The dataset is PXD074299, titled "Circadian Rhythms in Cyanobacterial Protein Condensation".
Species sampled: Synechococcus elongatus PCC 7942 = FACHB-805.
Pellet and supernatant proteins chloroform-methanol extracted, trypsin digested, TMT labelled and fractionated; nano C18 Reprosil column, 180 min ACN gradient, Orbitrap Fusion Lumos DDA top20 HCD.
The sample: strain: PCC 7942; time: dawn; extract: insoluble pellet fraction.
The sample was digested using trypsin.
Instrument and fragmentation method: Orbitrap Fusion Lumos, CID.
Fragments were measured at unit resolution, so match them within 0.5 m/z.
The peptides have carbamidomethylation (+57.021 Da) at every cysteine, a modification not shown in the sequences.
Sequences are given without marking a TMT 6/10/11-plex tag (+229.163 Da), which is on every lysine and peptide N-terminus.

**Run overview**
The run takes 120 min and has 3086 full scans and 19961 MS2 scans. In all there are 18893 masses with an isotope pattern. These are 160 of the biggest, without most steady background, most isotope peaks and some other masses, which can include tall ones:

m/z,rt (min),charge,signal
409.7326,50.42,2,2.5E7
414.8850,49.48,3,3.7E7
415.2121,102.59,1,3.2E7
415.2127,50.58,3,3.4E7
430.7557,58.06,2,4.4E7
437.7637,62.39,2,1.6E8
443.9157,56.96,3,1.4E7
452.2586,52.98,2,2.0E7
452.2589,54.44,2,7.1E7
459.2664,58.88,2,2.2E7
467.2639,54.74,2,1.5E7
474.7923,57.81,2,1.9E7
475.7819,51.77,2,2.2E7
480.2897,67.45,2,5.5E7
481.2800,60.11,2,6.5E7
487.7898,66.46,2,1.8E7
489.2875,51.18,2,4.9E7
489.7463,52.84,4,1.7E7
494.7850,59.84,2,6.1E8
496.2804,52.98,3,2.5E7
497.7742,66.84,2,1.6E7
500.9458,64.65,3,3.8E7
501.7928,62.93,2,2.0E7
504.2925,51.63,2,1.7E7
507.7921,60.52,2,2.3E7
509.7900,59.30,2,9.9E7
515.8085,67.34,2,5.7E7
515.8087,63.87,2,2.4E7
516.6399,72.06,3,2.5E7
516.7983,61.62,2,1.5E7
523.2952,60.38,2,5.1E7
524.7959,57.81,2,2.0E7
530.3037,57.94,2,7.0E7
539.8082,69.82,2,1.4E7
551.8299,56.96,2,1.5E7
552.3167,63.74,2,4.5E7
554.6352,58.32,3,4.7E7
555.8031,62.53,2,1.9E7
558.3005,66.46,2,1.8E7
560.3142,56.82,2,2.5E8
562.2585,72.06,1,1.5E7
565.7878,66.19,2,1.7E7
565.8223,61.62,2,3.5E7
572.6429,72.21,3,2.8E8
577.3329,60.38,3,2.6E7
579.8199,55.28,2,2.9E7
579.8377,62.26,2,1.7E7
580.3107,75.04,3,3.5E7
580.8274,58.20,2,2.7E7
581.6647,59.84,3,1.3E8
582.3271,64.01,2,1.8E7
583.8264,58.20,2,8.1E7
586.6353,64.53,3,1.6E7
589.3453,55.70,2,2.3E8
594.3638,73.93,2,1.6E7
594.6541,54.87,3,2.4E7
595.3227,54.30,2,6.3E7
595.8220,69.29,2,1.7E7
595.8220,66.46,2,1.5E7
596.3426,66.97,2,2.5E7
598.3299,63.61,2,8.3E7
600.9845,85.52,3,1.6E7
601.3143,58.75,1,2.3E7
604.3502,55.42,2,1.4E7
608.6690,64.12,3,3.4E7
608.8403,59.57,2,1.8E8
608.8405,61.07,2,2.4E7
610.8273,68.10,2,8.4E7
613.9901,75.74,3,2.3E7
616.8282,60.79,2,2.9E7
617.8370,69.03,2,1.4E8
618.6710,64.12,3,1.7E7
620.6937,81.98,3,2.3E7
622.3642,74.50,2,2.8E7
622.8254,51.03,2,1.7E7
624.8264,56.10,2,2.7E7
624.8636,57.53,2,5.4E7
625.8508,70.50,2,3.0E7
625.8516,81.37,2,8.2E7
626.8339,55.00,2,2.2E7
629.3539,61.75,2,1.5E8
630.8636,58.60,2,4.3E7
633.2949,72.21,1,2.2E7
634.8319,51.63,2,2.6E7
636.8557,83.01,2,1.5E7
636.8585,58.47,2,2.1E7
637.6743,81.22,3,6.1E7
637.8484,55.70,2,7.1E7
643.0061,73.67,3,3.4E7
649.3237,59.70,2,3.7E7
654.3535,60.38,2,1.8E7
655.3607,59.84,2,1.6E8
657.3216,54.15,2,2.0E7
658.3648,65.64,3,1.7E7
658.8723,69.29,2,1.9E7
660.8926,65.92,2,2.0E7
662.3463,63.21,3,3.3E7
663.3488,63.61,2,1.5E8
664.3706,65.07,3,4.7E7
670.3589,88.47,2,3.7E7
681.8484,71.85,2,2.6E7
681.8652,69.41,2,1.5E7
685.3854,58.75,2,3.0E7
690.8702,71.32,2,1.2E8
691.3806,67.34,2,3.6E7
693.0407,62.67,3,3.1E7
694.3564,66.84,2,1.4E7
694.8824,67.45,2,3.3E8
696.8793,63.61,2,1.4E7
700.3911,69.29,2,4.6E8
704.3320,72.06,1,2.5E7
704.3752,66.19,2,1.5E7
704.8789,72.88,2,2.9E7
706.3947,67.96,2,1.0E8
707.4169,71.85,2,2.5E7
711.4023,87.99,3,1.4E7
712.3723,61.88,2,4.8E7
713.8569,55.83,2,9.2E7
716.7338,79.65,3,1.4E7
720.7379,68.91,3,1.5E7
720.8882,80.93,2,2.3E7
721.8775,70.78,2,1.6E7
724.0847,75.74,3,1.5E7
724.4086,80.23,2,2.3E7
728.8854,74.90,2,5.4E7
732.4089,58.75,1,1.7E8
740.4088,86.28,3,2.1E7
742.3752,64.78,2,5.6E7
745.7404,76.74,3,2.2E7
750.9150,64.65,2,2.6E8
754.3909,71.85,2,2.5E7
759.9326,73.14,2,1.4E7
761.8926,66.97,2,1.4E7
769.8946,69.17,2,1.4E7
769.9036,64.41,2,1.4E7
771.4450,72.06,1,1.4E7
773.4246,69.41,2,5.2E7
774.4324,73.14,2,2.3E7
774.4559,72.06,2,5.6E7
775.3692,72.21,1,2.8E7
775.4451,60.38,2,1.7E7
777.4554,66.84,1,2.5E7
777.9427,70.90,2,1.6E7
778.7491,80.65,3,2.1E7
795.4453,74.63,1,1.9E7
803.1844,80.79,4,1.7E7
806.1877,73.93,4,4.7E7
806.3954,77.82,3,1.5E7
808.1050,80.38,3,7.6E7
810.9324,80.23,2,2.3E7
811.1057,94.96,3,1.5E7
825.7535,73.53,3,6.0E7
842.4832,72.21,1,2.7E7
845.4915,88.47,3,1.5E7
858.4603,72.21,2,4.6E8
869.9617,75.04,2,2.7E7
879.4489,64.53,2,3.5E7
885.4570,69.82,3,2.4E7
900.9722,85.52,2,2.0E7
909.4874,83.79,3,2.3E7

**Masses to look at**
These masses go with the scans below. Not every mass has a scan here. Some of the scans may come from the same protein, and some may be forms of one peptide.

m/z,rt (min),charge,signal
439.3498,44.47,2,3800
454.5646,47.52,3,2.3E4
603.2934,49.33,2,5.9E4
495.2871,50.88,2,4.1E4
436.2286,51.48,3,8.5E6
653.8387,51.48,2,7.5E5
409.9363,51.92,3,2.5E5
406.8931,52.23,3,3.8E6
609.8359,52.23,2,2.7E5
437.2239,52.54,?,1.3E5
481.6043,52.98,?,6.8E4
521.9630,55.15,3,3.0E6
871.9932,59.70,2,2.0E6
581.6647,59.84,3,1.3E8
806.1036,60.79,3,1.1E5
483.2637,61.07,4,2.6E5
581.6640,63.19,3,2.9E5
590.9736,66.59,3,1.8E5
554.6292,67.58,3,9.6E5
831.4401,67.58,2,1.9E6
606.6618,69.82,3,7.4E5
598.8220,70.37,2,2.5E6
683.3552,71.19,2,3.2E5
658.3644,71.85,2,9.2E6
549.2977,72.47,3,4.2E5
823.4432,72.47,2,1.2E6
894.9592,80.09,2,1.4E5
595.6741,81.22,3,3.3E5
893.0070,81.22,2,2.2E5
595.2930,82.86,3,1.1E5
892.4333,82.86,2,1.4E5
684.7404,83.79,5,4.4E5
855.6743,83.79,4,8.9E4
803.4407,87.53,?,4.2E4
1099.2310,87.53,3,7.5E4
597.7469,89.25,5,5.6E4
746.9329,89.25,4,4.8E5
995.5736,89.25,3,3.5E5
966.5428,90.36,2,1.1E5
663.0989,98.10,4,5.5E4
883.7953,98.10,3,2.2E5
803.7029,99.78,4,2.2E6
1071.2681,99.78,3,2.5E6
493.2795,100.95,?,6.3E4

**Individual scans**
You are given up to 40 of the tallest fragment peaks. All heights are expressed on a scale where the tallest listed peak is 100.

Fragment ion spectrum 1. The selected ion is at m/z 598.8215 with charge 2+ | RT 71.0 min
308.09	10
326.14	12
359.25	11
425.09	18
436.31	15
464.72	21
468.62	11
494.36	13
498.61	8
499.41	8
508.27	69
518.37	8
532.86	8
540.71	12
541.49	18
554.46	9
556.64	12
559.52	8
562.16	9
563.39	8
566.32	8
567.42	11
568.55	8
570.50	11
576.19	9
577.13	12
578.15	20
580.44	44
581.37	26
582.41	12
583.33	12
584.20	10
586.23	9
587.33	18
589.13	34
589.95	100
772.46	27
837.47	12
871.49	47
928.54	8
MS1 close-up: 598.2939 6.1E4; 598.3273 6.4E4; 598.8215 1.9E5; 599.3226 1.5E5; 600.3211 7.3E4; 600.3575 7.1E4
Assignment: TAAEGLVGSY (70%)
Protein: Elongation factor Ts (tsf, Q31K58), if the peptide is right
Identified fragments: [(589.95, "p-H2O++"), (871.49, "b7"), (772.46, "b6"), (425.09, "y4"), (326.14, "y3"), (308.09, "y3-H2O"), (928.54, "b8")]

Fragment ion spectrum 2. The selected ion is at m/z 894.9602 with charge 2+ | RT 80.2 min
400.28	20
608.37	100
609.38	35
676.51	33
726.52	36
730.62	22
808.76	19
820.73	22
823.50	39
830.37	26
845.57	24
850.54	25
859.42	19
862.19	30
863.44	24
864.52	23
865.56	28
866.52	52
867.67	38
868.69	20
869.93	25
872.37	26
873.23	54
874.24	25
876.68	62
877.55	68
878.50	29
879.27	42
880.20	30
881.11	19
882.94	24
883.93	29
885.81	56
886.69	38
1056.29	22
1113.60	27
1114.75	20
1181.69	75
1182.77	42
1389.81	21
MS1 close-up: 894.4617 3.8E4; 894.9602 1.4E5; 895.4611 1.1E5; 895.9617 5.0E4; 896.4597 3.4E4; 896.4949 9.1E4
Assignment: AVFEGSFVN(+0.98)ASQFR (45%)
Protein: 6,7-dimethyl-8-ribityllumazine synthase (ribH, Q31KZ5), if the peptide is right
Identified fragments: [(608.37, "y5"), (1181.69, "b9"), (885.81, "p-H2O++"), (1182.77, "b9 13C"), (609.38, "y5 13C"), (676.51, "b4"), (1113.60, "y10"), (820.73, "b6"), (1389.81, "y12"), (1114.75, "y10 13C"), (400.28, "b2")]

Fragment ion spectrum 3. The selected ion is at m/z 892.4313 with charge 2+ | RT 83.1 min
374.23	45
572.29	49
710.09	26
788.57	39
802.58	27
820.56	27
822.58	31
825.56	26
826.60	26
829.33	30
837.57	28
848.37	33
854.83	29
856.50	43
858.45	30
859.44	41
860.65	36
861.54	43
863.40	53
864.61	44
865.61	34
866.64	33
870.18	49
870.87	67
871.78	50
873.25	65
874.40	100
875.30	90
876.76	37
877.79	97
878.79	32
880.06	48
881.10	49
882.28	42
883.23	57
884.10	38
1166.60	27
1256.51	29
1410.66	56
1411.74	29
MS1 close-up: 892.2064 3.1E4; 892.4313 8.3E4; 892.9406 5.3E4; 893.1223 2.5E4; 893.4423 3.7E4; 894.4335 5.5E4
Assignment: EMQGLCSLFDQAR (90%)
Protein: Adaptive-response sensory kinase SasA (sasA, Q06904)
Identified fragments: [(883.23, "p-H2O++"), (1410.66, "b10"), (374.23, "y3"), (788.57, "b5"), (1411.74, "b10 13C"), (1166.60, "y10")]

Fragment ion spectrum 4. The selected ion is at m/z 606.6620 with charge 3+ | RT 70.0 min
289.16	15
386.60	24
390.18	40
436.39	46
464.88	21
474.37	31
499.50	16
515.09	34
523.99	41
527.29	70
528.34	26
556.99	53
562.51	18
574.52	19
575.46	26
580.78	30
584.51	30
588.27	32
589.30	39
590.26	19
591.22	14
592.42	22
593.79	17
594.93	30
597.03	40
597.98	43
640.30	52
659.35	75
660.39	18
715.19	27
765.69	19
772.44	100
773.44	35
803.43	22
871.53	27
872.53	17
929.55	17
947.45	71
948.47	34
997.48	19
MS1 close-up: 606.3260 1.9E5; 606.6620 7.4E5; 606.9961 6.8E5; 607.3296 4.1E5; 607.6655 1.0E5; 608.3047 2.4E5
Assignment: TAAEGLVGSYIHTGGR (99%)
Protein: Elongation factor Ts (tsf, Q31K58)
Identified fragments: [(772.44, "b6"), (659.35, "b5"), (947.45, "y9"), (527.29, "y5"), (640.30, "y6"), (523.99, "y10++"), (390.18, "y4"), (773.44, "b6 13C"), (948.47, "y9 13C"), (474.37, "y9++"), (580.78, "y11++ or b10-H2O++"), (715.19, "b12++"), (871.53, "b7"), (528.34, "y5 13C"), (803.43, "y7"), (464.88, "b8++"), (765.69, "b13++"), (660.39, "b5 13C"), (872.53, "b7 13C"), (499.50, "b9-H2O++"), (289.16, "y3")]

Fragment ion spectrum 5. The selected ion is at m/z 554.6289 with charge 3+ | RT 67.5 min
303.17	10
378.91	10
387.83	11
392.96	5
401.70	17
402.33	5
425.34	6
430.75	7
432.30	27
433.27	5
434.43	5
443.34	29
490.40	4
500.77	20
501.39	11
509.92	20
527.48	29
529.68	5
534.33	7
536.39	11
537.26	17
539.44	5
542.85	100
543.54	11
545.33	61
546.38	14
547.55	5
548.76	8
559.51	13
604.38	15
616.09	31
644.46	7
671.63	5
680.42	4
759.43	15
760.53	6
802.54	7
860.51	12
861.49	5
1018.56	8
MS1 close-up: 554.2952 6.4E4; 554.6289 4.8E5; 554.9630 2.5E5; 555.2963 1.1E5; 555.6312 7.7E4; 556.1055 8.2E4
Assignment: LM(+15.99)NPTTDVLEQR (99%)
Protein: O-acetylhomoserine/O-acetylserine sulfhydrylase (Synpcc7942_0370, Q31RB7)
Identified fragments: [(545.33, "y4"), (616.09, "b9++"), (443.34, "b6-H2O++"), (432.30, "y3"), (500.77, "b7-H2O++"), (509.92, "b7++"), (604.38, "b3"), (759.43, "y6"), (546.38, "y4 13C"), (559.51, "b8++"), (860.51, "y7"), (303.17, "y2"), (1018.56, "b7"), (548.76, "p-H2O+++"), (430.75, "y7++"), (802.54, "b5"), (644.46, "y5"), (760.53, "y6 13C"), (861.49, "y7 13C"), (433.27, "y3 13C"), (529.68, "y9++"), (671.63, "b10-H2O++"), (680.42, "b10++"), (490.40, "b2")]

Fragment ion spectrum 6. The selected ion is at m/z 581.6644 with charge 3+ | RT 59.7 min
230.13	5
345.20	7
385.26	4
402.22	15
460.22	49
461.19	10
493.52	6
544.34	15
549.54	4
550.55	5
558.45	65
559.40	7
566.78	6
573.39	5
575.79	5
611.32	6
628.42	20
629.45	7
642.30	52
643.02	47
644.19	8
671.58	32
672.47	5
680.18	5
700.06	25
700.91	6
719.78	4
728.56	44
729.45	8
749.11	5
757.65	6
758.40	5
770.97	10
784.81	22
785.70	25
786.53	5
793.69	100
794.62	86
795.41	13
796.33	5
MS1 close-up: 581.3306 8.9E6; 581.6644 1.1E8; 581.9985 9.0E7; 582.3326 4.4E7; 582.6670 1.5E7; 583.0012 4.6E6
Assignment: DDLANKPENIR (99%)
Protein: Elongation factor Ts (tsf, Q31K58)
Identified fragments: [(558.45, "b6++"), (642.30, "y9++"), (460.22, "b2"), (728.56, "b9++"), (671.58, "b8++"), (700.06, "y10++"), (784.81, "b10++"), (628.42, "y5"), (402.22, "y3"), (461.19, "b2 13C"), (629.45, "y5 13C"), (345.20, "b1"), (611.32, "y5-NH3"), (493.52, "y6++"), (573.39, "b3"), (550.55, "y7++")]

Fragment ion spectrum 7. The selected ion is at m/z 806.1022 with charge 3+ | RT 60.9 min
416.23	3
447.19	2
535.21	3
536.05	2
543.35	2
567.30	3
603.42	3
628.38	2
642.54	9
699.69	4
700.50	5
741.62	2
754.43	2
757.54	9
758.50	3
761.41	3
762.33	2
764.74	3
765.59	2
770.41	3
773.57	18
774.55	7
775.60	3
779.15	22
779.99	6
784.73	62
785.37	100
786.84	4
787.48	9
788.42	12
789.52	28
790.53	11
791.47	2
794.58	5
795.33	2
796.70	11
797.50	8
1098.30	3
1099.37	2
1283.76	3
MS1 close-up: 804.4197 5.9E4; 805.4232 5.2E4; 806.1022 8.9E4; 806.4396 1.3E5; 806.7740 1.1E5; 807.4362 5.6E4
Assignment: AIEM(+15.99)GRDDLANKPENIR (90%)
Protein: Elongation factor Ts (tsf, Q31K58)
Identified fragments: [(757.54, "y11++"), (642.54, "y9++"), (567.30, "b8++"), (1283.76, "y9"), (543.35, "b3"), (628.38, "y5")]

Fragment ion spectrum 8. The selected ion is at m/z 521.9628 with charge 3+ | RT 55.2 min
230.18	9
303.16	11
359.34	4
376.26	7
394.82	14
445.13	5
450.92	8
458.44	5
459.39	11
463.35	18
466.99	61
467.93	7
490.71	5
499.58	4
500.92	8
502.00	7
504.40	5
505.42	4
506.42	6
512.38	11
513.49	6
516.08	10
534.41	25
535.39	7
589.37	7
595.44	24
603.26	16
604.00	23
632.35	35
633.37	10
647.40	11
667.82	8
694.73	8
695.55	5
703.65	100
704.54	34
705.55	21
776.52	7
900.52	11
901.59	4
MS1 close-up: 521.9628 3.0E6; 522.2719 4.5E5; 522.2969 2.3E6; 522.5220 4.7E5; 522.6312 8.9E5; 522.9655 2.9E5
Assignment: EASDREIASK (99%)
Protein: Iron transport system substrate-binding protein (Synpcc7942_1409, Q31ND0)
Identified fragments: [(466.99, "y6++"), (632.35, "b4"), (534.41, "y3"), (463.35, "y2"), (603.26, "y9++"), (394.82, "b5++"), (459.39, "b6++"), (647.40, "y4"), (633.37, "b4 13C"), (376.26, "y1"), (535.39, "y3 13C"), (776.52, "y5")]

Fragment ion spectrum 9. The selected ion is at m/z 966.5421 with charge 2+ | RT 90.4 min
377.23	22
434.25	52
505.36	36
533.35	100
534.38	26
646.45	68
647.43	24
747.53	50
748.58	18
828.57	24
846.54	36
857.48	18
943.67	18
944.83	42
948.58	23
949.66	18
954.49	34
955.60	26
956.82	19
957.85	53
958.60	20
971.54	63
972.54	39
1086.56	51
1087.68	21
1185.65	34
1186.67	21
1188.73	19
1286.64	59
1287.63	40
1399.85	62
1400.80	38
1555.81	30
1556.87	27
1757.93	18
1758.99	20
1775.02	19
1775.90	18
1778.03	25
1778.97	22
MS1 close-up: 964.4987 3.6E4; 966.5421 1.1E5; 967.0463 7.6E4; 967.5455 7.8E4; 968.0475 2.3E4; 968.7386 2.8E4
Assignment: FGVLTVDNLQQALER (99%)
Protein: 6,7-dimethyl-8-ribityllumazine synthase (ribH, Q31KZ5)
Identified fragments: [(533.35, "b3"), (646.45, "b4"), (971.54, "y8"), (1399.85, "y12"), (1286.64, "y11"), (957.85, "p-H2O++"), (434.25, "b2"), (1086.56, "y9"), (747.53, "b5"), (1287.63, "y11 13C"), (972.54, "y8 13C"), (1400.80, "y12 13C"), (505.36, "a3"), (846.54, "b6"), (1185.65, "y10"), (954.49, "y8-NH3"), (1555.81, "y14"), (1556.87, "y14 13C"), (534.38, "b3 13C"), (955.60, "y8-NH3 13C"), (828.57, "b6-H2O"), (647.43, "b4 13C"), (377.23, "b1"), (1186.67, "y10 13C"), (1087.68, "y9 13C"), (1758.99, "b14 13C"), (1188.73, "b9"), (943.67, "b7-H2O"), (1757.93, "b14"), (857.48, "y7"), (748.58, "b5 13C")]

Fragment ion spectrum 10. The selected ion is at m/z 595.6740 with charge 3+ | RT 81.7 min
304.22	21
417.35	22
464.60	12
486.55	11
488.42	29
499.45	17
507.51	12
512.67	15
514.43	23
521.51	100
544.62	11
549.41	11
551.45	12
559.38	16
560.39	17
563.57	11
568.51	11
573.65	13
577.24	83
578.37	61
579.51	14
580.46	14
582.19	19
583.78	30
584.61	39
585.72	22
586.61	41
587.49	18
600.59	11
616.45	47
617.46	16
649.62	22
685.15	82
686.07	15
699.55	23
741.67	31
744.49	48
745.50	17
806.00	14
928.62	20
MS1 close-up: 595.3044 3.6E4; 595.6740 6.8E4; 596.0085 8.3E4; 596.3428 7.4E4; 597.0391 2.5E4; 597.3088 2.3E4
Compared with scan 9, this peptide measures about 147.07 Da lighter. Moved by the same mass: that scan's b4 to 499.45 (b3 here), b5 to 600.59 (b4 here), b6 to 699.55 (b5 here).
Assignment: GVLTVDNLQQALER (99%)
Protein: 6,7-dimethyl-8-ribityllumazine synthase (ribH, Q31KZ5)
Identified fragments: [(521.51, "b8++"), (685.15, "b11++"), (744.49, "y6"), (616.45, "y5"), (741.67, "b12++"), (488.42, "y4"), (699.55, "b5"), (417.35, "y3"), (649.62, "b10++"), (304.22, "y2"), (928.62, "b7"), (745.50, "y6 13C"), (499.45, "b3"), (617.46, "y5 13C"), (806.00, "b13++"), (600.59, "b4"), (486.55, "y8++")]

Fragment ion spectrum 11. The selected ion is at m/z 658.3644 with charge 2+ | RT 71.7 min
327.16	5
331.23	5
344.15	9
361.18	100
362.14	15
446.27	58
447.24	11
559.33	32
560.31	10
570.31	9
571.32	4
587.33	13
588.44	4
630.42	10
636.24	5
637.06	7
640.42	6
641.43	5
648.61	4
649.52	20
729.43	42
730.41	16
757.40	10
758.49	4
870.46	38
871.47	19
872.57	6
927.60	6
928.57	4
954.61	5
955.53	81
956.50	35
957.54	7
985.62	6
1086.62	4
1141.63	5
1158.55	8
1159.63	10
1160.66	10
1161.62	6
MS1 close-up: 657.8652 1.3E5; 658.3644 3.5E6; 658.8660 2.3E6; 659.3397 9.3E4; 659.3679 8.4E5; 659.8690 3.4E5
Assignment: TDLVAPEWR (99%)
Protein: DUF1823 domain-containing protein (Synpcc7942_0286, Q31RK1)
Identified fragments: [(361.18, "y2"), (955.53, "b7"), (446.27, "b2"), (729.43, "b5"), (870.46, "y7"), (956.50, "b7 13C"), (559.33, "b3"), (649.52, "p-H2O++"), (871.47, "y7 13C"), (730.41, "b5 13C"), (362.14, "y2 13C"), (587.33, "y4"), (447.24, "b2 13C"), (560.31, "b3 13C"), (630.42, "a4"), (757.40, "y6"), (344.15, "y2-NH3"), (570.31, "y4-NH3"), (640.42, "b4-H2O"), (985.62, "y8"), (927.60, "a7"), (331.23, "b1"), (1141.63, "b8"), (571.32, "y4-NH3 13C"), (758.49, "y6 13C"), (588.44, "y4 13C")]

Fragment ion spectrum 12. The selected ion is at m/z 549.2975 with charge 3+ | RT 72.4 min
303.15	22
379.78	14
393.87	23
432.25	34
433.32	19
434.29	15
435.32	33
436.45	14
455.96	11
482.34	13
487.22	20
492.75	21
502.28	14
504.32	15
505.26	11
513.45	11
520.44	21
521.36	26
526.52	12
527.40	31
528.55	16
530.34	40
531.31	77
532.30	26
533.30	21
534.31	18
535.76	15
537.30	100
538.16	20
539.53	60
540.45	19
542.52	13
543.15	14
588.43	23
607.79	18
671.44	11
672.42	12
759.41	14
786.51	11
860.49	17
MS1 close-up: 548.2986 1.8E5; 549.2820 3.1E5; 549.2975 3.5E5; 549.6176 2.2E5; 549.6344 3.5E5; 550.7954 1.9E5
Compared with scan 5, this peptide measures about 15.99 Da lighter. The peaks in common include that scan's y2, y3, y6 and y7. Moved by the same mass, divided by the ion's charge: scan 5's b3 to 588.43, b5 to 786.51, b9++ to 607.79, b10++ to 672.42.
Assignment: LMNPTTDVLEQR (90%)
Protein: O-acetylhomoserine/O-acetylserine sulfhydrylase (Synpcc7942_0370, Q31RB7)
Identified fragments: [(432.25, "y3"), (435.32, "b6-H2O++"), (588.43, "b3"), (303.15, "y2"), (607.79, "b9++"), (860.49, "y7"), (759.41, "y6"), (542.52, "b8-H2O++"), (672.42, "b10++"), (786.51, "b5")]

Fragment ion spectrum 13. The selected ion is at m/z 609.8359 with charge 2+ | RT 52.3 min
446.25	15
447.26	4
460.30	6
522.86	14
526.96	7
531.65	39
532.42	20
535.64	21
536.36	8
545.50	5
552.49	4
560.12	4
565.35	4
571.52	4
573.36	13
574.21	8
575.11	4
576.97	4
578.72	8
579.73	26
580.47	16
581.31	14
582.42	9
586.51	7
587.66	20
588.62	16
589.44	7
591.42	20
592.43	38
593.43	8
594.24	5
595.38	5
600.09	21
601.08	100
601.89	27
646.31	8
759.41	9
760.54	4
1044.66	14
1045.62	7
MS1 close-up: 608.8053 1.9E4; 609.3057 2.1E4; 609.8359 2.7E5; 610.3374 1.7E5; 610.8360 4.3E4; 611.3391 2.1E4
Assignment: ITEGERER (95%)
Protein: 1,4-alpha-glucan branching enzyme GlgB (glgB, P16954)
Identified fragments: [(601.08, "p-H2O++"), (1044.66, "b7"), (522.86, "b7++"), (573.36, "b3"), (759.41, "b5"), (646.31, "y5"), (1045.62, "b7 13C"), (460.30, "y3"), (545.50, "a3"), (760.54, "b5 13C")]

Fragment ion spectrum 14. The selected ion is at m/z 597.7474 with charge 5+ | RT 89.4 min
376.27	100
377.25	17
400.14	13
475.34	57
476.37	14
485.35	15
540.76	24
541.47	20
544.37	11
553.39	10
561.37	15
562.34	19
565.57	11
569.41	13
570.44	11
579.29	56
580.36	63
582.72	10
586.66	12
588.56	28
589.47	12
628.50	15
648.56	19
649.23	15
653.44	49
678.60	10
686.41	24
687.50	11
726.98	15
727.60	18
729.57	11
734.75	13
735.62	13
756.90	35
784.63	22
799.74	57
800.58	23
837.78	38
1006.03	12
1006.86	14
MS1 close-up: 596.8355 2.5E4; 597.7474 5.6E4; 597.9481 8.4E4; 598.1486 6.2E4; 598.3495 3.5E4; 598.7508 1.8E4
Assignment: ELTLLDQPYIRDPNISVAELVK (90%)
Protein: Elongation factor Ts (tsf, Q31K58)
Identified fragments: [(376.27, "y1"), (475.34, "y2"), (588.56, "y3"), (686.41, "b4"), (377.25, "y1 13C"), (476.37, "y2 13C"), (1006.03, "b15++"), (589.47, "y3 13C"), (687.50, "b4 13C"), (544.37, "y8++")]

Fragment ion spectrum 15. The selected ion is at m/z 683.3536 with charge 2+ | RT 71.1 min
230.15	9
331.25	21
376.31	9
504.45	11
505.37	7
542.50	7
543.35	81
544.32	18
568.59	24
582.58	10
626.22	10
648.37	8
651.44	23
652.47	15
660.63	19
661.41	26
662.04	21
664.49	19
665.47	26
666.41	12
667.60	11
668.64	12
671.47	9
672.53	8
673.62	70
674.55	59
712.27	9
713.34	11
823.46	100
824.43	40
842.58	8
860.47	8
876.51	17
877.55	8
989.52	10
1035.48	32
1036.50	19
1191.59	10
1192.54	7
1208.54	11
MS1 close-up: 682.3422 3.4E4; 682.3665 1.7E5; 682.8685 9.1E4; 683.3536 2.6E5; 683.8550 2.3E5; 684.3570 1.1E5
Assignment: TPDYGIWER (99%)
Protein: Phosphorylase kinase alpha subunit (Synpcc7942_1650, Q31MN9)
Identified fragments: [(823.46, "y6"), (543.35, "b3"), (824.43, "y6 13C"), (1035.48, "y8"), (331.25, "b1"), (1036.50, "y8 13C"), (544.32, "b3 13C"), (876.51, "b6"), (1191.59, "b8"), (877.55, "b6 13C"), (1192.54, "b8 13C")]

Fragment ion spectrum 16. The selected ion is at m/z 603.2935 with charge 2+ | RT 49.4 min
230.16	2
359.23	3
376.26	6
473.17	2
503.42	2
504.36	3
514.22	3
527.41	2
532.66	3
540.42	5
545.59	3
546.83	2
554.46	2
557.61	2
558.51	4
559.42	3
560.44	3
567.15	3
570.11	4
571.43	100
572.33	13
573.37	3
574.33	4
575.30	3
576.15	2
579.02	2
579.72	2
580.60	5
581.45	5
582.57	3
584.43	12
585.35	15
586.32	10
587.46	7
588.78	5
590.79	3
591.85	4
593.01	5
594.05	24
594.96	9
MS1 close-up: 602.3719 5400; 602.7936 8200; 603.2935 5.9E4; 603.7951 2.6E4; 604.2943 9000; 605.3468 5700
Assignment: DQEGGM(+15.99)APR (90%)
Protein: Single-stranded DNA-binding protein (Synpcc7942_0301, Q31RI6)
Identified fragments: [(594.05, "p-H2O++"), (585.35, "b3-NH3"), (584.43, "b3-H2O"), (574.33, "a3")]

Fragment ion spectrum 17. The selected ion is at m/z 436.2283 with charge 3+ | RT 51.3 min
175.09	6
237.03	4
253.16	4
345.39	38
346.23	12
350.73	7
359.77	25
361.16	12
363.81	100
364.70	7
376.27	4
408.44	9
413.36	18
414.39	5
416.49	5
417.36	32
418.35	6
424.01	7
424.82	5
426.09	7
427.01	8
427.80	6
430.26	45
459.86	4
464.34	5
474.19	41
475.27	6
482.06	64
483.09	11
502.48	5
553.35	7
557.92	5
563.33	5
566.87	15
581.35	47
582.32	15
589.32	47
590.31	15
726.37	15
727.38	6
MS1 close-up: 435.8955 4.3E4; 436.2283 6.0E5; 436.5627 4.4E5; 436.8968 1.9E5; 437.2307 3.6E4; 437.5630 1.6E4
Assignment: DHVHDLGER (99%)
Protein: DNA protection during starvation protein (dps, Q55024)
Identified fragments: [(363.81, "y6++"), (482.06, "y8++"), (581.35, "b3"), (589.32, "y5"), (430.26, "p-H2O+++"), (474.19, "y4 or b6++"), (417.36, "b5++"), (359.77, "b4++"), (413.36, "y7++"), (726.37, "y6"), (582.32, "b3 13C"), (590.31, "y5 13C"), (566.87, "b8++"), (361.16, "y3"), (408.44, "b5-H2O++"), (553.35, "a3"), (350.73, "b4-H2O++"), (727.38, "y6 13C"), (175.09, "y1"), (563.33, "b3-H2O"), (464.34, "b2-H2O"), (502.48, "b7++")]

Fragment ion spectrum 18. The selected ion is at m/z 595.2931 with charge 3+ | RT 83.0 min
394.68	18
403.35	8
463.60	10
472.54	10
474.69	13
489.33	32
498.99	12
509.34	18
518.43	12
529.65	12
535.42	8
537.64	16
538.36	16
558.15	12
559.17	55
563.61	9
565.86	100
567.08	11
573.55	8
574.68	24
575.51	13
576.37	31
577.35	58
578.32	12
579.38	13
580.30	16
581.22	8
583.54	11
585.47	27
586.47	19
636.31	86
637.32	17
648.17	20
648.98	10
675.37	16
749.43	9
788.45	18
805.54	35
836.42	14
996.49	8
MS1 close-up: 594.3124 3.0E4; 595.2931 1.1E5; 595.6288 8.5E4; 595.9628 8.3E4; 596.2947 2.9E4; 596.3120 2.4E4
Assignment: EMQGLCSLFDQAR (99%)
Protein: Adaptive-response sensory kinase SasA (sasA, Q06904)
Identified fragments: [(565.86, "b8-H2O++"), (636.31, "y5"), (805.54, "b12++"), (489.33, "y4"), (648.17, "y11++ or b9++"), (788.45, "b5"), (509.34, "b7-H2O++"), (637.32, "y5 13C"), (675.37, "b4"), (836.42, "y7"), (474.69, "b6++"), (498.99, "y8++"), (518.43, "b7++"), (749.43, "y6"), (996.49, "y8")]

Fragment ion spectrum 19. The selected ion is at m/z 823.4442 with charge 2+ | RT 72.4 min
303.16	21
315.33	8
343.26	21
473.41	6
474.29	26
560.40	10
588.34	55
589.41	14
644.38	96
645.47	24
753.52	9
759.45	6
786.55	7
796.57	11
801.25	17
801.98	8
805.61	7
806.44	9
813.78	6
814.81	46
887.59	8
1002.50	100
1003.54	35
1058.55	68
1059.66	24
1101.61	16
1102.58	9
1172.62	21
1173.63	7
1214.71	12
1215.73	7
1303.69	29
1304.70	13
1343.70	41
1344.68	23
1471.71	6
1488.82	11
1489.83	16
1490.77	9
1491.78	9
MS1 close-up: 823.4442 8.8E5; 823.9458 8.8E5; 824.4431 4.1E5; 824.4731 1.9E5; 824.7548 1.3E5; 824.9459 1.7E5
Same neutral mass as scan 12, at another charge and at about the same time. Recurring here: that scan's b3, b5, y2 and y6.
Assignment: LMNPTTDVLEQR (99%)
Protein: O-acetylhomoserine/O-acetylserine sulfhydrylase (Synpcc7942_0370, Q31RB7)
Identified fragments: [(1002.50, "b7"), (644.38, "y5"), (1058.55, "y9"), (588.34, "b3"), (814.81, "p-H2O++"), (1343.70, "b10"), (1003.54, "b7 13C"), (1303.69, "y11"), (474.29, "b2"), (1059.66, "y9 13C"), (645.47, "y5 13C"), (1344.68, "b10 13C"), (343.26, "b1"), (303.16, "y2"), (1172.62, "y10"), (1101.61, "b8"), (589.41, "b3 13C"), (1304.70, "y11 13C"), (1214.71, "b9"), (560.40, "a3"), (1102.58, "b8 13C"), (315.33, "a1"), (887.59, "b6"), (786.55, "b5"), (1173.63, "y10 13C"), (1215.73, "b9 13C"), (759.45, "y6"), (1471.71, "b11")]

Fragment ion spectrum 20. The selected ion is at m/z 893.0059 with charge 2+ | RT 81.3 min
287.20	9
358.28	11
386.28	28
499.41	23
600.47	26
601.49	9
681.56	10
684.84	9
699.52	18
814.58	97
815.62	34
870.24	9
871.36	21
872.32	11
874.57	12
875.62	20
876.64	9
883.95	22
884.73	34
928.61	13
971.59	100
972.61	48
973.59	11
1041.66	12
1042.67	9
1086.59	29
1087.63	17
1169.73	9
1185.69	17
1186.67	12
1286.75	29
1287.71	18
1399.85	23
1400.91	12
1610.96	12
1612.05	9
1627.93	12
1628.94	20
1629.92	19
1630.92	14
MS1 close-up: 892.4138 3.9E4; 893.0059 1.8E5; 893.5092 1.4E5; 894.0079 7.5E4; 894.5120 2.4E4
The same neutral mass as scan 10, in a different charge state and at about the same time. Recurring here: scan 10's b3, b4, b5 and b7.
Assignment: GVLTVDNLQQALER (99%)
Protein: 6,7-dimethyl-8-ribityllumazine synthase (ribH, Q31KZ5)
Identified fragments: [(971.59, "y8"), (814.58, "b6"), (972.61, "y8 13C"), (815.62, "b6 13C"), (1086.59, "y9"), (1286.75, "y11"), (386.28, "b2"), (600.47, "b4"), (1399.85, "y12"), (499.41, "b3"), (883.95, "p-H2O++"), (699.52, "b5"), (1287.71, "y11 13C"), (1185.69, "y10"), (1087.63, "y9 13C"), (928.61, "b7"), (1041.66, "b8"), (1400.91, "y12 13C"), (1186.67, "y10 13C"), (1610.96, "b13"), (358.28, "a2"), (681.56, "b5-H2O"), (1169.73, "b9"), (1042.67, "b8 13C"), (1612.05, "b13 13C"), (287.20, "b1 or y2-NH3"), (601.49, "b4 13C")]

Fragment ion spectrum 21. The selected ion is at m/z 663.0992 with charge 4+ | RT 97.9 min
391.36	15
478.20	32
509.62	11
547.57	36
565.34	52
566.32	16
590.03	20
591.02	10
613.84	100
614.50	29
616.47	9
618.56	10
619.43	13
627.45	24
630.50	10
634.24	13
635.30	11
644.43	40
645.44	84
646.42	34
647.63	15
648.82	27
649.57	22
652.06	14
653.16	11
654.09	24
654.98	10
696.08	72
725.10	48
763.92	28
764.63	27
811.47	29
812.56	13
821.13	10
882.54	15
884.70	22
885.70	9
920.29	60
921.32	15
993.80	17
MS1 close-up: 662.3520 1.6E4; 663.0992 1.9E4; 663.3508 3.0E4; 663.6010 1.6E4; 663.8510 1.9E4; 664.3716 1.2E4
Assignment: LSADFHSPLVTELQAFVSSSER (90%)
Protein: Acyl-[acyl-carrier-protein]--UDP-N-acetylglucosamine O-acyltransferase (Synpcc7942_2371, Q31KL8)
Identified fragments: [(920.29, "b15++"), (565.34, "y5"), (478.20, "y4"), (811.47, "y7"), (763.92, "b12++"), (648.82, "b10++"), (884.70, "b14++"), (993.80, "b16++"), (566.32, "y5 13C"), (391.36, "y3"), (882.54, "y8"), (812.56, "y7 13C"), (616.47, "b4")]

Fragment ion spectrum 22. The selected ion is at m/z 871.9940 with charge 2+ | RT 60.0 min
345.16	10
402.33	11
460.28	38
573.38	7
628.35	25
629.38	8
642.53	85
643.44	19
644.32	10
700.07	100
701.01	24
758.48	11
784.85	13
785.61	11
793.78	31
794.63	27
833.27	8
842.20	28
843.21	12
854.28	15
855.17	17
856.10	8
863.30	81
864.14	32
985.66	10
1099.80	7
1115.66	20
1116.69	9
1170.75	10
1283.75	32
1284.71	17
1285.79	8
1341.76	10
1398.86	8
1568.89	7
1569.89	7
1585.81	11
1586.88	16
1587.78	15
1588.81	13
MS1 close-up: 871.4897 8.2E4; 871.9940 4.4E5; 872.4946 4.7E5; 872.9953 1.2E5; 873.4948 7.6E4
The same neutral mass as scan 6, in a different charge state and at about the same time. Shared peaks include scan 6's b1, b2, b3, y3, y5, y9++ and y10++.
Assignment: DDLANKPENIR (99%)
Protein: Elongation factor Ts (tsf, Q31K58)
Identified fragments: [(700.07, "y10++"), (642.53, "y9++"), (863.30, "p-H2O++"), (460.28, "b2"), (1283.75, "y9"), (628.35, "y5"), (1115.66, "b6"), (1284.71, "y9 13C"), (758.48, "b5"), (402.33, "y3"), (985.66, "y6"), (345.16, "b1"), (1341.76, "b8"), (1170.75, "y8"), (644.32, "b4"), (1116.69, "b6 13C"), (1398.86, "y10"), (629.38, "y5 13C"), (1568.89, "b10"), (1569.89, "b10 13C"), (573.38, "b3"), (1099.80, "y7")]

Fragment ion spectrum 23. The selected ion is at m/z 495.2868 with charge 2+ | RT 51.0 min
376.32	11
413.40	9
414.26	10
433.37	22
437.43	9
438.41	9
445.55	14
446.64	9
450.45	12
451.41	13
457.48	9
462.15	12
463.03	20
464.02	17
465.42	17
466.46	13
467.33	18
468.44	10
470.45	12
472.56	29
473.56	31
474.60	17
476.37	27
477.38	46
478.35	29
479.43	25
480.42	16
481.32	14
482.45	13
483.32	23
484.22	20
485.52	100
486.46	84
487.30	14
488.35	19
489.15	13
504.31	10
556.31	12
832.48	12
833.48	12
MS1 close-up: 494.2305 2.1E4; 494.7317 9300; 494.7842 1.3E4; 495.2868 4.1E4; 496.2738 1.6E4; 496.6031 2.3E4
Assignment: unknown

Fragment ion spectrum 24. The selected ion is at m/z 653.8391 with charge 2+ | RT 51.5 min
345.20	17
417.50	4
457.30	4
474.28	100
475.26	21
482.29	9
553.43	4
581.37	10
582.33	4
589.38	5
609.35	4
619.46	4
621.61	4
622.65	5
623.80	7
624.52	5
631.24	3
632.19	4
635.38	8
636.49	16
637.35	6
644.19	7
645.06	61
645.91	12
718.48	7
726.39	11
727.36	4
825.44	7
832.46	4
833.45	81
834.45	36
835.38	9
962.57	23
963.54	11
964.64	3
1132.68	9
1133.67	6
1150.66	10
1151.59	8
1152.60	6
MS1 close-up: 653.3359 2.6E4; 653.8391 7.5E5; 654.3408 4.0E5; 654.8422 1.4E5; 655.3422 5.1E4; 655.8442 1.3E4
Same neutral mass as scan 17, in a different charge state and at about the same time. Recurring here: scan 17's b3, y5 and y6.
Assignment: DHVHDLGER (99%)
Protein: DNA protection during starvation protein (dps, Q55024)
Identified fragments: [(474.28, "y4"), (833.45, "b5"), (645.06, "p-H2O++"), (834.45, "b5 13C"), (962.57, "y8"), (475.26, "y4 13C"), (345.20, "b1"), (726.39, "y6"), (963.54, "y8 13C"), (581.37, "b3"), (1132.68, "b8"), (482.29, "b2"), (825.44, "y7"), (718.48, "b4"), (1133.67, "b8 13C"), (589.38, "y5"), (582.33, "b3 13C"), (553.43, "a3"), (457.30, "y4-NH3"), (727.36, "y6 13C")]

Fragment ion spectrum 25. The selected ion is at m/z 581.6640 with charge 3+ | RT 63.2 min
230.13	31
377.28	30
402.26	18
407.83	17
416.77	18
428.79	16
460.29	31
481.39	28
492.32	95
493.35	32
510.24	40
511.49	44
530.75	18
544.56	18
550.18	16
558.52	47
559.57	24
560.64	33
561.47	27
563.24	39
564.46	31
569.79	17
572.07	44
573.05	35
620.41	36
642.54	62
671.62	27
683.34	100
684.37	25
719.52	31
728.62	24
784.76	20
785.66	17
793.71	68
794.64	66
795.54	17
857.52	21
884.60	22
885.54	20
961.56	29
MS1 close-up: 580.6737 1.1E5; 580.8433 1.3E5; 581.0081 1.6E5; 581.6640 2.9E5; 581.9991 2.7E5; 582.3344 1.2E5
Same precursor as scan 6, but 3 min later. Recurring here: that scan's b2, b6++, b8++, b9++, b10++, y3 and y9++.
Assignment: DDLANKPENIR (99%)
Protein: Elongation factor Ts (tsf, Q31K58)
Identified fragments: [(642.54, "y9++"), (558.52, "b6++"), (460.29, "b2"), (719.52, "b9-H2O++"), (671.62, "b8++"), (728.62, "b9++"), (784.76, "b10++"), (402.26, "y3"), (428.79, "y9+++")]

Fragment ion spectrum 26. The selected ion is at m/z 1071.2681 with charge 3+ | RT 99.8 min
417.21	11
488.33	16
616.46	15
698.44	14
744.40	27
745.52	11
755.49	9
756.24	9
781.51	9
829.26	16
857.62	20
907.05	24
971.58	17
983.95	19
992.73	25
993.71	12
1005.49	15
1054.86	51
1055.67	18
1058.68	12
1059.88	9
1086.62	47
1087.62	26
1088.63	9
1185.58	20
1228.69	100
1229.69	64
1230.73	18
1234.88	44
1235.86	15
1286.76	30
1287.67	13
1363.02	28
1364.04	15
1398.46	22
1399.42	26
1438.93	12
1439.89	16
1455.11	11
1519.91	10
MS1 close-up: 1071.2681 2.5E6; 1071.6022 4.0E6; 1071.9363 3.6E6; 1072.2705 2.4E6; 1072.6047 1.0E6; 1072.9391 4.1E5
Compared with scan 9, the neutral mass is about 1279.71 Da heavier. Shared peaks include scan 9's y8, y9, y10 and y11.
Assignment: GVAATSLQTGIPIAFGVLTVDNLQQALER (99%)
Protein: 6,7-dimethyl-8-ribityllumazine synthase (ribH, Q31KZ5)
Identified fragments: [(1228.69, "b11"), (1229.69, "b11 13C"), (1054.86, "b20-H2O++"), (1086.62, "y9"), (1234.88, "b23++"), (1286.76, "y11"), (1363.02, "b25++"), (744.40, "y6"), (1087.62, "y9 13C"), (992.73, "y18++"), (907.05, "b17++"), (1398.46, "b26++"), (1185.58, "y10"), (857.62, "y7 or b16++"), (971.58, "y8"), (488.33, "y4"), (829.26, "b15++"), (616.46, "y5"), (698.44, "b6-H2O"), (1287.67, "y11 13C"), (1438.93, "b13"), (1058.68, "b9"), (1455.11, "b27++"), (745.52, "y6 13C"), (417.21, "y3"), (755.49, "b14++"), (1059.88, "b9 13C")]

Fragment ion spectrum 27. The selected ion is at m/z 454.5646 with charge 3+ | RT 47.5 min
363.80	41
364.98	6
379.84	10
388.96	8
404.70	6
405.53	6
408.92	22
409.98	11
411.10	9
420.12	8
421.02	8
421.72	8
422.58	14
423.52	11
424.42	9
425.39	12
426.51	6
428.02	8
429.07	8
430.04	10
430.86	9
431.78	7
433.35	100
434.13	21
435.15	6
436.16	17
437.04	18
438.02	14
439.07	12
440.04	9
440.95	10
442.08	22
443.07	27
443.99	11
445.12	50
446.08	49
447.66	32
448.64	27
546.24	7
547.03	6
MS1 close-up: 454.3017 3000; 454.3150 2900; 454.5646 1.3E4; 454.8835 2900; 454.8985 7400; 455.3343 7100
Assignment: RDQEGGM(+15.99)APR (90%)
Protein: Single-stranded DNA-binding protein (Synpcc7942_0301, Q31RI6)
Identified fragments: no ion series assigned

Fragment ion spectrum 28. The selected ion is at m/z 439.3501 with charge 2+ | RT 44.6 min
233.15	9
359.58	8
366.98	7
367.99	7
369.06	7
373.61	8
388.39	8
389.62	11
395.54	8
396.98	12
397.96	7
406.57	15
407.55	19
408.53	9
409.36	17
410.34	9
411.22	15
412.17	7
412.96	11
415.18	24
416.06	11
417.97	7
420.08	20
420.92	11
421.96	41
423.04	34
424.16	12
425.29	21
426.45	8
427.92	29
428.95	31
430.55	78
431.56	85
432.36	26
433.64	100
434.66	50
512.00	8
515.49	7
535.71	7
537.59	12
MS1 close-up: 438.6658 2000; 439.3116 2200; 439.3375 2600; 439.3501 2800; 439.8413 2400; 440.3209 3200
Assignment: unassigned

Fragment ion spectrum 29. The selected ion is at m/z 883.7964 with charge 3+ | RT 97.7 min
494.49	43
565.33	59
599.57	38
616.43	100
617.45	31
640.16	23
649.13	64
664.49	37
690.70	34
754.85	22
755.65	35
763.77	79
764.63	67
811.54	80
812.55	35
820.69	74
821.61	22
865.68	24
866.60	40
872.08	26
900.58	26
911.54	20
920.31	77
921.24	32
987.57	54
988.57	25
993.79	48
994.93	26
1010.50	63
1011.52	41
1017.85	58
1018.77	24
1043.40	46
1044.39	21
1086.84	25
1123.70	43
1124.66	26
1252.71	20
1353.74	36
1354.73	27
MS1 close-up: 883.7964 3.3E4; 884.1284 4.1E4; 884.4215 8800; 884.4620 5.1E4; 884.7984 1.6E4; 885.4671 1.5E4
Same neutral mass as scan 21, in a different charge state and at about the same time. Recurring here: that scan's b4, b10++, b15++, b16++, y5 and y7.
Assignment: LSADFHSPLVTELQAFVSSSER (99%)
Protein: Acyl-[acyl-carrier-protein]--UDP-N-acetylglucosamine O-acyltransferase (Synpcc7942_2371, Q31KL8)
Identified fragments: [(616.43, "b4"), (811.54, "y7"), (920.31, "b15++"), (820.69, "b13++"), (649.13, "b10++"), (1010.50, "y9"), (565.33, "y5"), (1017.85, "y18++"), (987.57, "b7"), (993.79, "b16++"), (1043.40, "b17++"), (1123.70, "y10"), (494.49, "b7++"), (1011.52, "y9 13C"), (599.57, "b9++"), (664.49, "y6"), (1353.74, "y12"), (812.55, "y7 13C"), (617.45, "b4 13C"), (1354.73, "y12 13C"), (1124.66, "y10 13C"), (900.58, "b6"), (1086.84, "b18++"), (988.57, "b7 13C"), (640.16, "b10-H2O++"), (754.85, "b12-H2O++"), (1252.71, "y11")]

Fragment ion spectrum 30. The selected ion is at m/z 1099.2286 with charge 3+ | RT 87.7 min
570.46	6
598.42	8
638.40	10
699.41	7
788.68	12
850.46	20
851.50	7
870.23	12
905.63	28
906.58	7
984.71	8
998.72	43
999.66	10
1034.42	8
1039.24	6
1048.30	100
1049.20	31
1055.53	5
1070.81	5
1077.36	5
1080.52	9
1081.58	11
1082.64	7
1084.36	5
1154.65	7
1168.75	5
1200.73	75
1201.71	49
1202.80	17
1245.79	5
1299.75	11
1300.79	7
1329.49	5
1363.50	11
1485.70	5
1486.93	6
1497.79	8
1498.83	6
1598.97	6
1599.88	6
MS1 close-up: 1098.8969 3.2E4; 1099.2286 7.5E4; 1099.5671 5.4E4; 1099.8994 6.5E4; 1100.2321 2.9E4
Assignment: HGVDPDPQGTQVDYAWVP(+15.99)GSFEIPLVAR (35%); HGVDPDPQGTQVDYAWVPGSFEIP(+15.99)LVAR (5%)
These differ only in where the modification sits.
Protein: 6,7-dimethyl-8-ribityllumazine synthase (ribH, Q31KZ5), if the peptide is right
Identified fragments, assuming the first: [(1048.30, "b17++"), (998.72, "b16++"), (905.63, "b15++"), (850.46, "b6"), (788.68, "b13++"), (870.23, "b14++"), (638.40, "b4"), (851.50, "b6 13C"), (1039.24, "b17-H2O++"), (1486.93, "y13")]

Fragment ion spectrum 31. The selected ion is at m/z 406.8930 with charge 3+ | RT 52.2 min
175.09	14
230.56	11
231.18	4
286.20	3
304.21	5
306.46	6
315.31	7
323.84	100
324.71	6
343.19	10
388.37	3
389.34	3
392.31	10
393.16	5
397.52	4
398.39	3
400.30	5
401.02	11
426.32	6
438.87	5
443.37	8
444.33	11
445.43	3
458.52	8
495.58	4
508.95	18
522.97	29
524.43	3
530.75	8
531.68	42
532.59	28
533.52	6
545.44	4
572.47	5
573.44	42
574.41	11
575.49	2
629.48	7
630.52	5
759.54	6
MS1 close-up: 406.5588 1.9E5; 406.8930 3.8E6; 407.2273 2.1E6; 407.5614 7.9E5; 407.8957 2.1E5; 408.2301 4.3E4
The same neutral mass as scan 13, at another charge and at about the same time. The peaks in common include scan 13's b3, b5 and b7++.
Assignment: ITEGERER (99%)
Protein: 1,4-alpha-glucan branching enzyme GlgB (glgB, P16954)
Identified fragments: [(323.84, "y5++"), (573.44, "b3"), (522.97, "b7++"), (175.09, "y1"), (230.56, "y3++"), (444.33, "b2"), (574.41, "b3 13C"), (401.02, "p-H2O+++"), (343.19, "b1"), (458.52, "b6++"), (443.37, "y3-NH3"), (759.54, "b5"), (426.32, "b2-H2O"), (304.21, "y2"), (438.87, "y7++"), (545.44, "a3"), (388.37, "y6++"), (445.43, "b2 13C")]

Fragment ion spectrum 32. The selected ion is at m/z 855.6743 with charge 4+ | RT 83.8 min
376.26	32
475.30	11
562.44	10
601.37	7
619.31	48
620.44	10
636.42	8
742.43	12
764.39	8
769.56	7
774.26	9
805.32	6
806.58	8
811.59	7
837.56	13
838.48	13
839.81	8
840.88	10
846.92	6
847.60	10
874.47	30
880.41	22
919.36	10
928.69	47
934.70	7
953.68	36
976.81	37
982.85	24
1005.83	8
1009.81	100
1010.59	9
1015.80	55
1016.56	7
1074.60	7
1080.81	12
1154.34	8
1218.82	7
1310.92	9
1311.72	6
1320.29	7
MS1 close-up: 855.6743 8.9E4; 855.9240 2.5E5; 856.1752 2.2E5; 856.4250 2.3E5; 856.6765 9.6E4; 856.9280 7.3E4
Assignment: HHFTVQGAEFYSLHEFFEDSYGSVK (90%)
Protein: DNA protection during starvation protein (dps, Q55024)
Identified fragments: [(1015.80, "b24+++"), (619.31, "y4"), (953.68, "b22+++"), (376.26, "y1"), (982.85, "b23+++"), (880.41, "b20+++"), (837.56, "y12++"), (1080.81, "b16++"), (475.30, "y2"), (562.44, "y3"), (620.44, "y4 13C"), (774.26, "b11++"), (1154.34, "b17++"), (764.39, "y5-H2O"), (934.70, "b21+++"), (601.37, "y4-H2O")]

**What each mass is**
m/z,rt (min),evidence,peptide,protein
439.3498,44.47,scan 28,unlabelled,-
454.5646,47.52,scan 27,RDQEGGM(+15.99)APR,Single-stranded DNA-binding protein (Q31RI6)
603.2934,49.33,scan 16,DQEGGM(+15.99)APR,Single-stranded DNA-binding protein (Q31RI6)
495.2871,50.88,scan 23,unlabelled,-
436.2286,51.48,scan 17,DHVHDLGER,dps
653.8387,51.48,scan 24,DHVHDLGER,dps
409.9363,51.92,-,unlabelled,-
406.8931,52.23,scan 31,ITEGERER,glgB
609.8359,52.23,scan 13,ITEGERER,glgB
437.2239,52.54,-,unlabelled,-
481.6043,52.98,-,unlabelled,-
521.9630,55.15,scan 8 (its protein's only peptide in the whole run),EASDREIASK,Iron transport system substrate-binding protein (Q31ND0) (rests on one peptide)
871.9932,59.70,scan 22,DDLANKPENIR,tsf
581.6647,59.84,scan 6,DDLANKPENIR,tsf
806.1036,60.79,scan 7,AIEM(+15.99)GRDDLANKPENIR,tsf
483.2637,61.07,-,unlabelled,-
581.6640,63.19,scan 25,DDLANKPENIR,tsf
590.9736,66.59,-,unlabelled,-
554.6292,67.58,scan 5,LM(+15.99)NPTTDVLEQR,O-acetylhomoserine/O-acetylserine sulfhydrylase (Q31RB7)
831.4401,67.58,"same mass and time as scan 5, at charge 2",LM(+15.99)NPTTDVLEQR,O-acetylhomoserine/O-acetylserine sulfhydrylase (Q31RB7)
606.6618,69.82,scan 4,TAAEGLVGSYIHTGGR,tsf
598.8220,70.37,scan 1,TAAEGLVGSY (uncertain),"tsf, if the peptide is right"
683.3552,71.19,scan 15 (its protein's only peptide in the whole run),TPDYGIWER,Phosphorylase kinase alpha subunit (Q31MN9) (rests on one peptide)
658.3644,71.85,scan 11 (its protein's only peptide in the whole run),TDLVAPEWR,DUF1823 domain-containing protein (Q31RK1) (rests on one peptide)
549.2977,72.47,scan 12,LMNPTTDVLEQR,O-acetylhomoserine/O-acetylserine sulfhydrylase (Q31RB7)
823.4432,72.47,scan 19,LMNPTTDVLEQR,O-acetylhomoserine/O-acetylserine sulfhydrylase (Q31RB7)
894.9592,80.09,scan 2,AVFEGSFVN(+0.98)ASQFR (only a guess),"ribH, if the peptide is right"
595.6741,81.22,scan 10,GVLTVDNLQQALER,ribH
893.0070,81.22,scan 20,GVLTVDNLQQALER,ribH
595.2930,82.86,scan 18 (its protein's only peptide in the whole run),EMQGLCSLFDQAR,sasA (rests on one peptide)
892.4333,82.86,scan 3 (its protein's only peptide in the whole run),EMQGLCSLFDQAR,sasA (rests on one peptide)
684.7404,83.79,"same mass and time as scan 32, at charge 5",HHFTVQGAEFYSLHEFFEDSYGSVK,dps
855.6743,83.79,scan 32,HHFTVQGAEFYSLHEFFEDSYGSVK,dps
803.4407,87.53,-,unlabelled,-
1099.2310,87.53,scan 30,HGVDPDPQGTQVDYAWVP(+15.99)GSFEIPLVAR (only a guess),"ribH, if the peptide is right"
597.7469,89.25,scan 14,ELTLLDQPYIRDPNISVAELVK,tsf
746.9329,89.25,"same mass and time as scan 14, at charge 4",ELTLLDQPYIRDPNISVAELVK,tsf
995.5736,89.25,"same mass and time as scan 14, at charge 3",ELTLLDQPYIRDPNISVAELVK,tsf
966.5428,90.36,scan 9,FGVLTVDNLQQALER,ribH
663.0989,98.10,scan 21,LSADFHSPLVTELQAFVSSSER,Acyl-[acyl-carrier-protein]--UDP-N-acetylglucosamine O-acyltransferase (Q31KL8)
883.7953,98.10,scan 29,LSADFHSPLVTELQAFVSSSER,Acyl-[acyl-carrier-protein]--UDP-N-acetylglucosamine O-acyltransferase (Q31KL8)
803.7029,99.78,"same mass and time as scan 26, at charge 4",GVAATSLQTGIPIAFGVLTVDNLQQALER,ribH
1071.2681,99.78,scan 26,GVAATSLQTGIPIAFGVLTVDNLQQALER,ribH
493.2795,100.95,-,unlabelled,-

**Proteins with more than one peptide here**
- Scans 4, 6, 7, 14, 22 and 25: 4 peptides of Elongation factor Ts (tsf, Q31K58). These scans cover residues 56-71, 126-142 and 156-177 of its 221 residues. Scan 1 may belong here too.
- Scans 9, 10, 20 and 26: 3 peptides of 6,7-dimethyl-8-ribityllumazine synthase (ribH, Q31KZ5). These scans cover residues 104-132 of its 181 residues. Scans 2 and 30 may belong here too.
- Scans 16 and 27: 2 peptides of Single-stranded DNA-binding protein (Synpcc7942_0301, Q31RI6). These scans cover residues 104-113 of its 120 residues.
- Scans 17, 24 and 32: 2 peptides of DNA protection during starvation protein (dps, Q55024). These scans cover residues 49-82 of its 176 residues.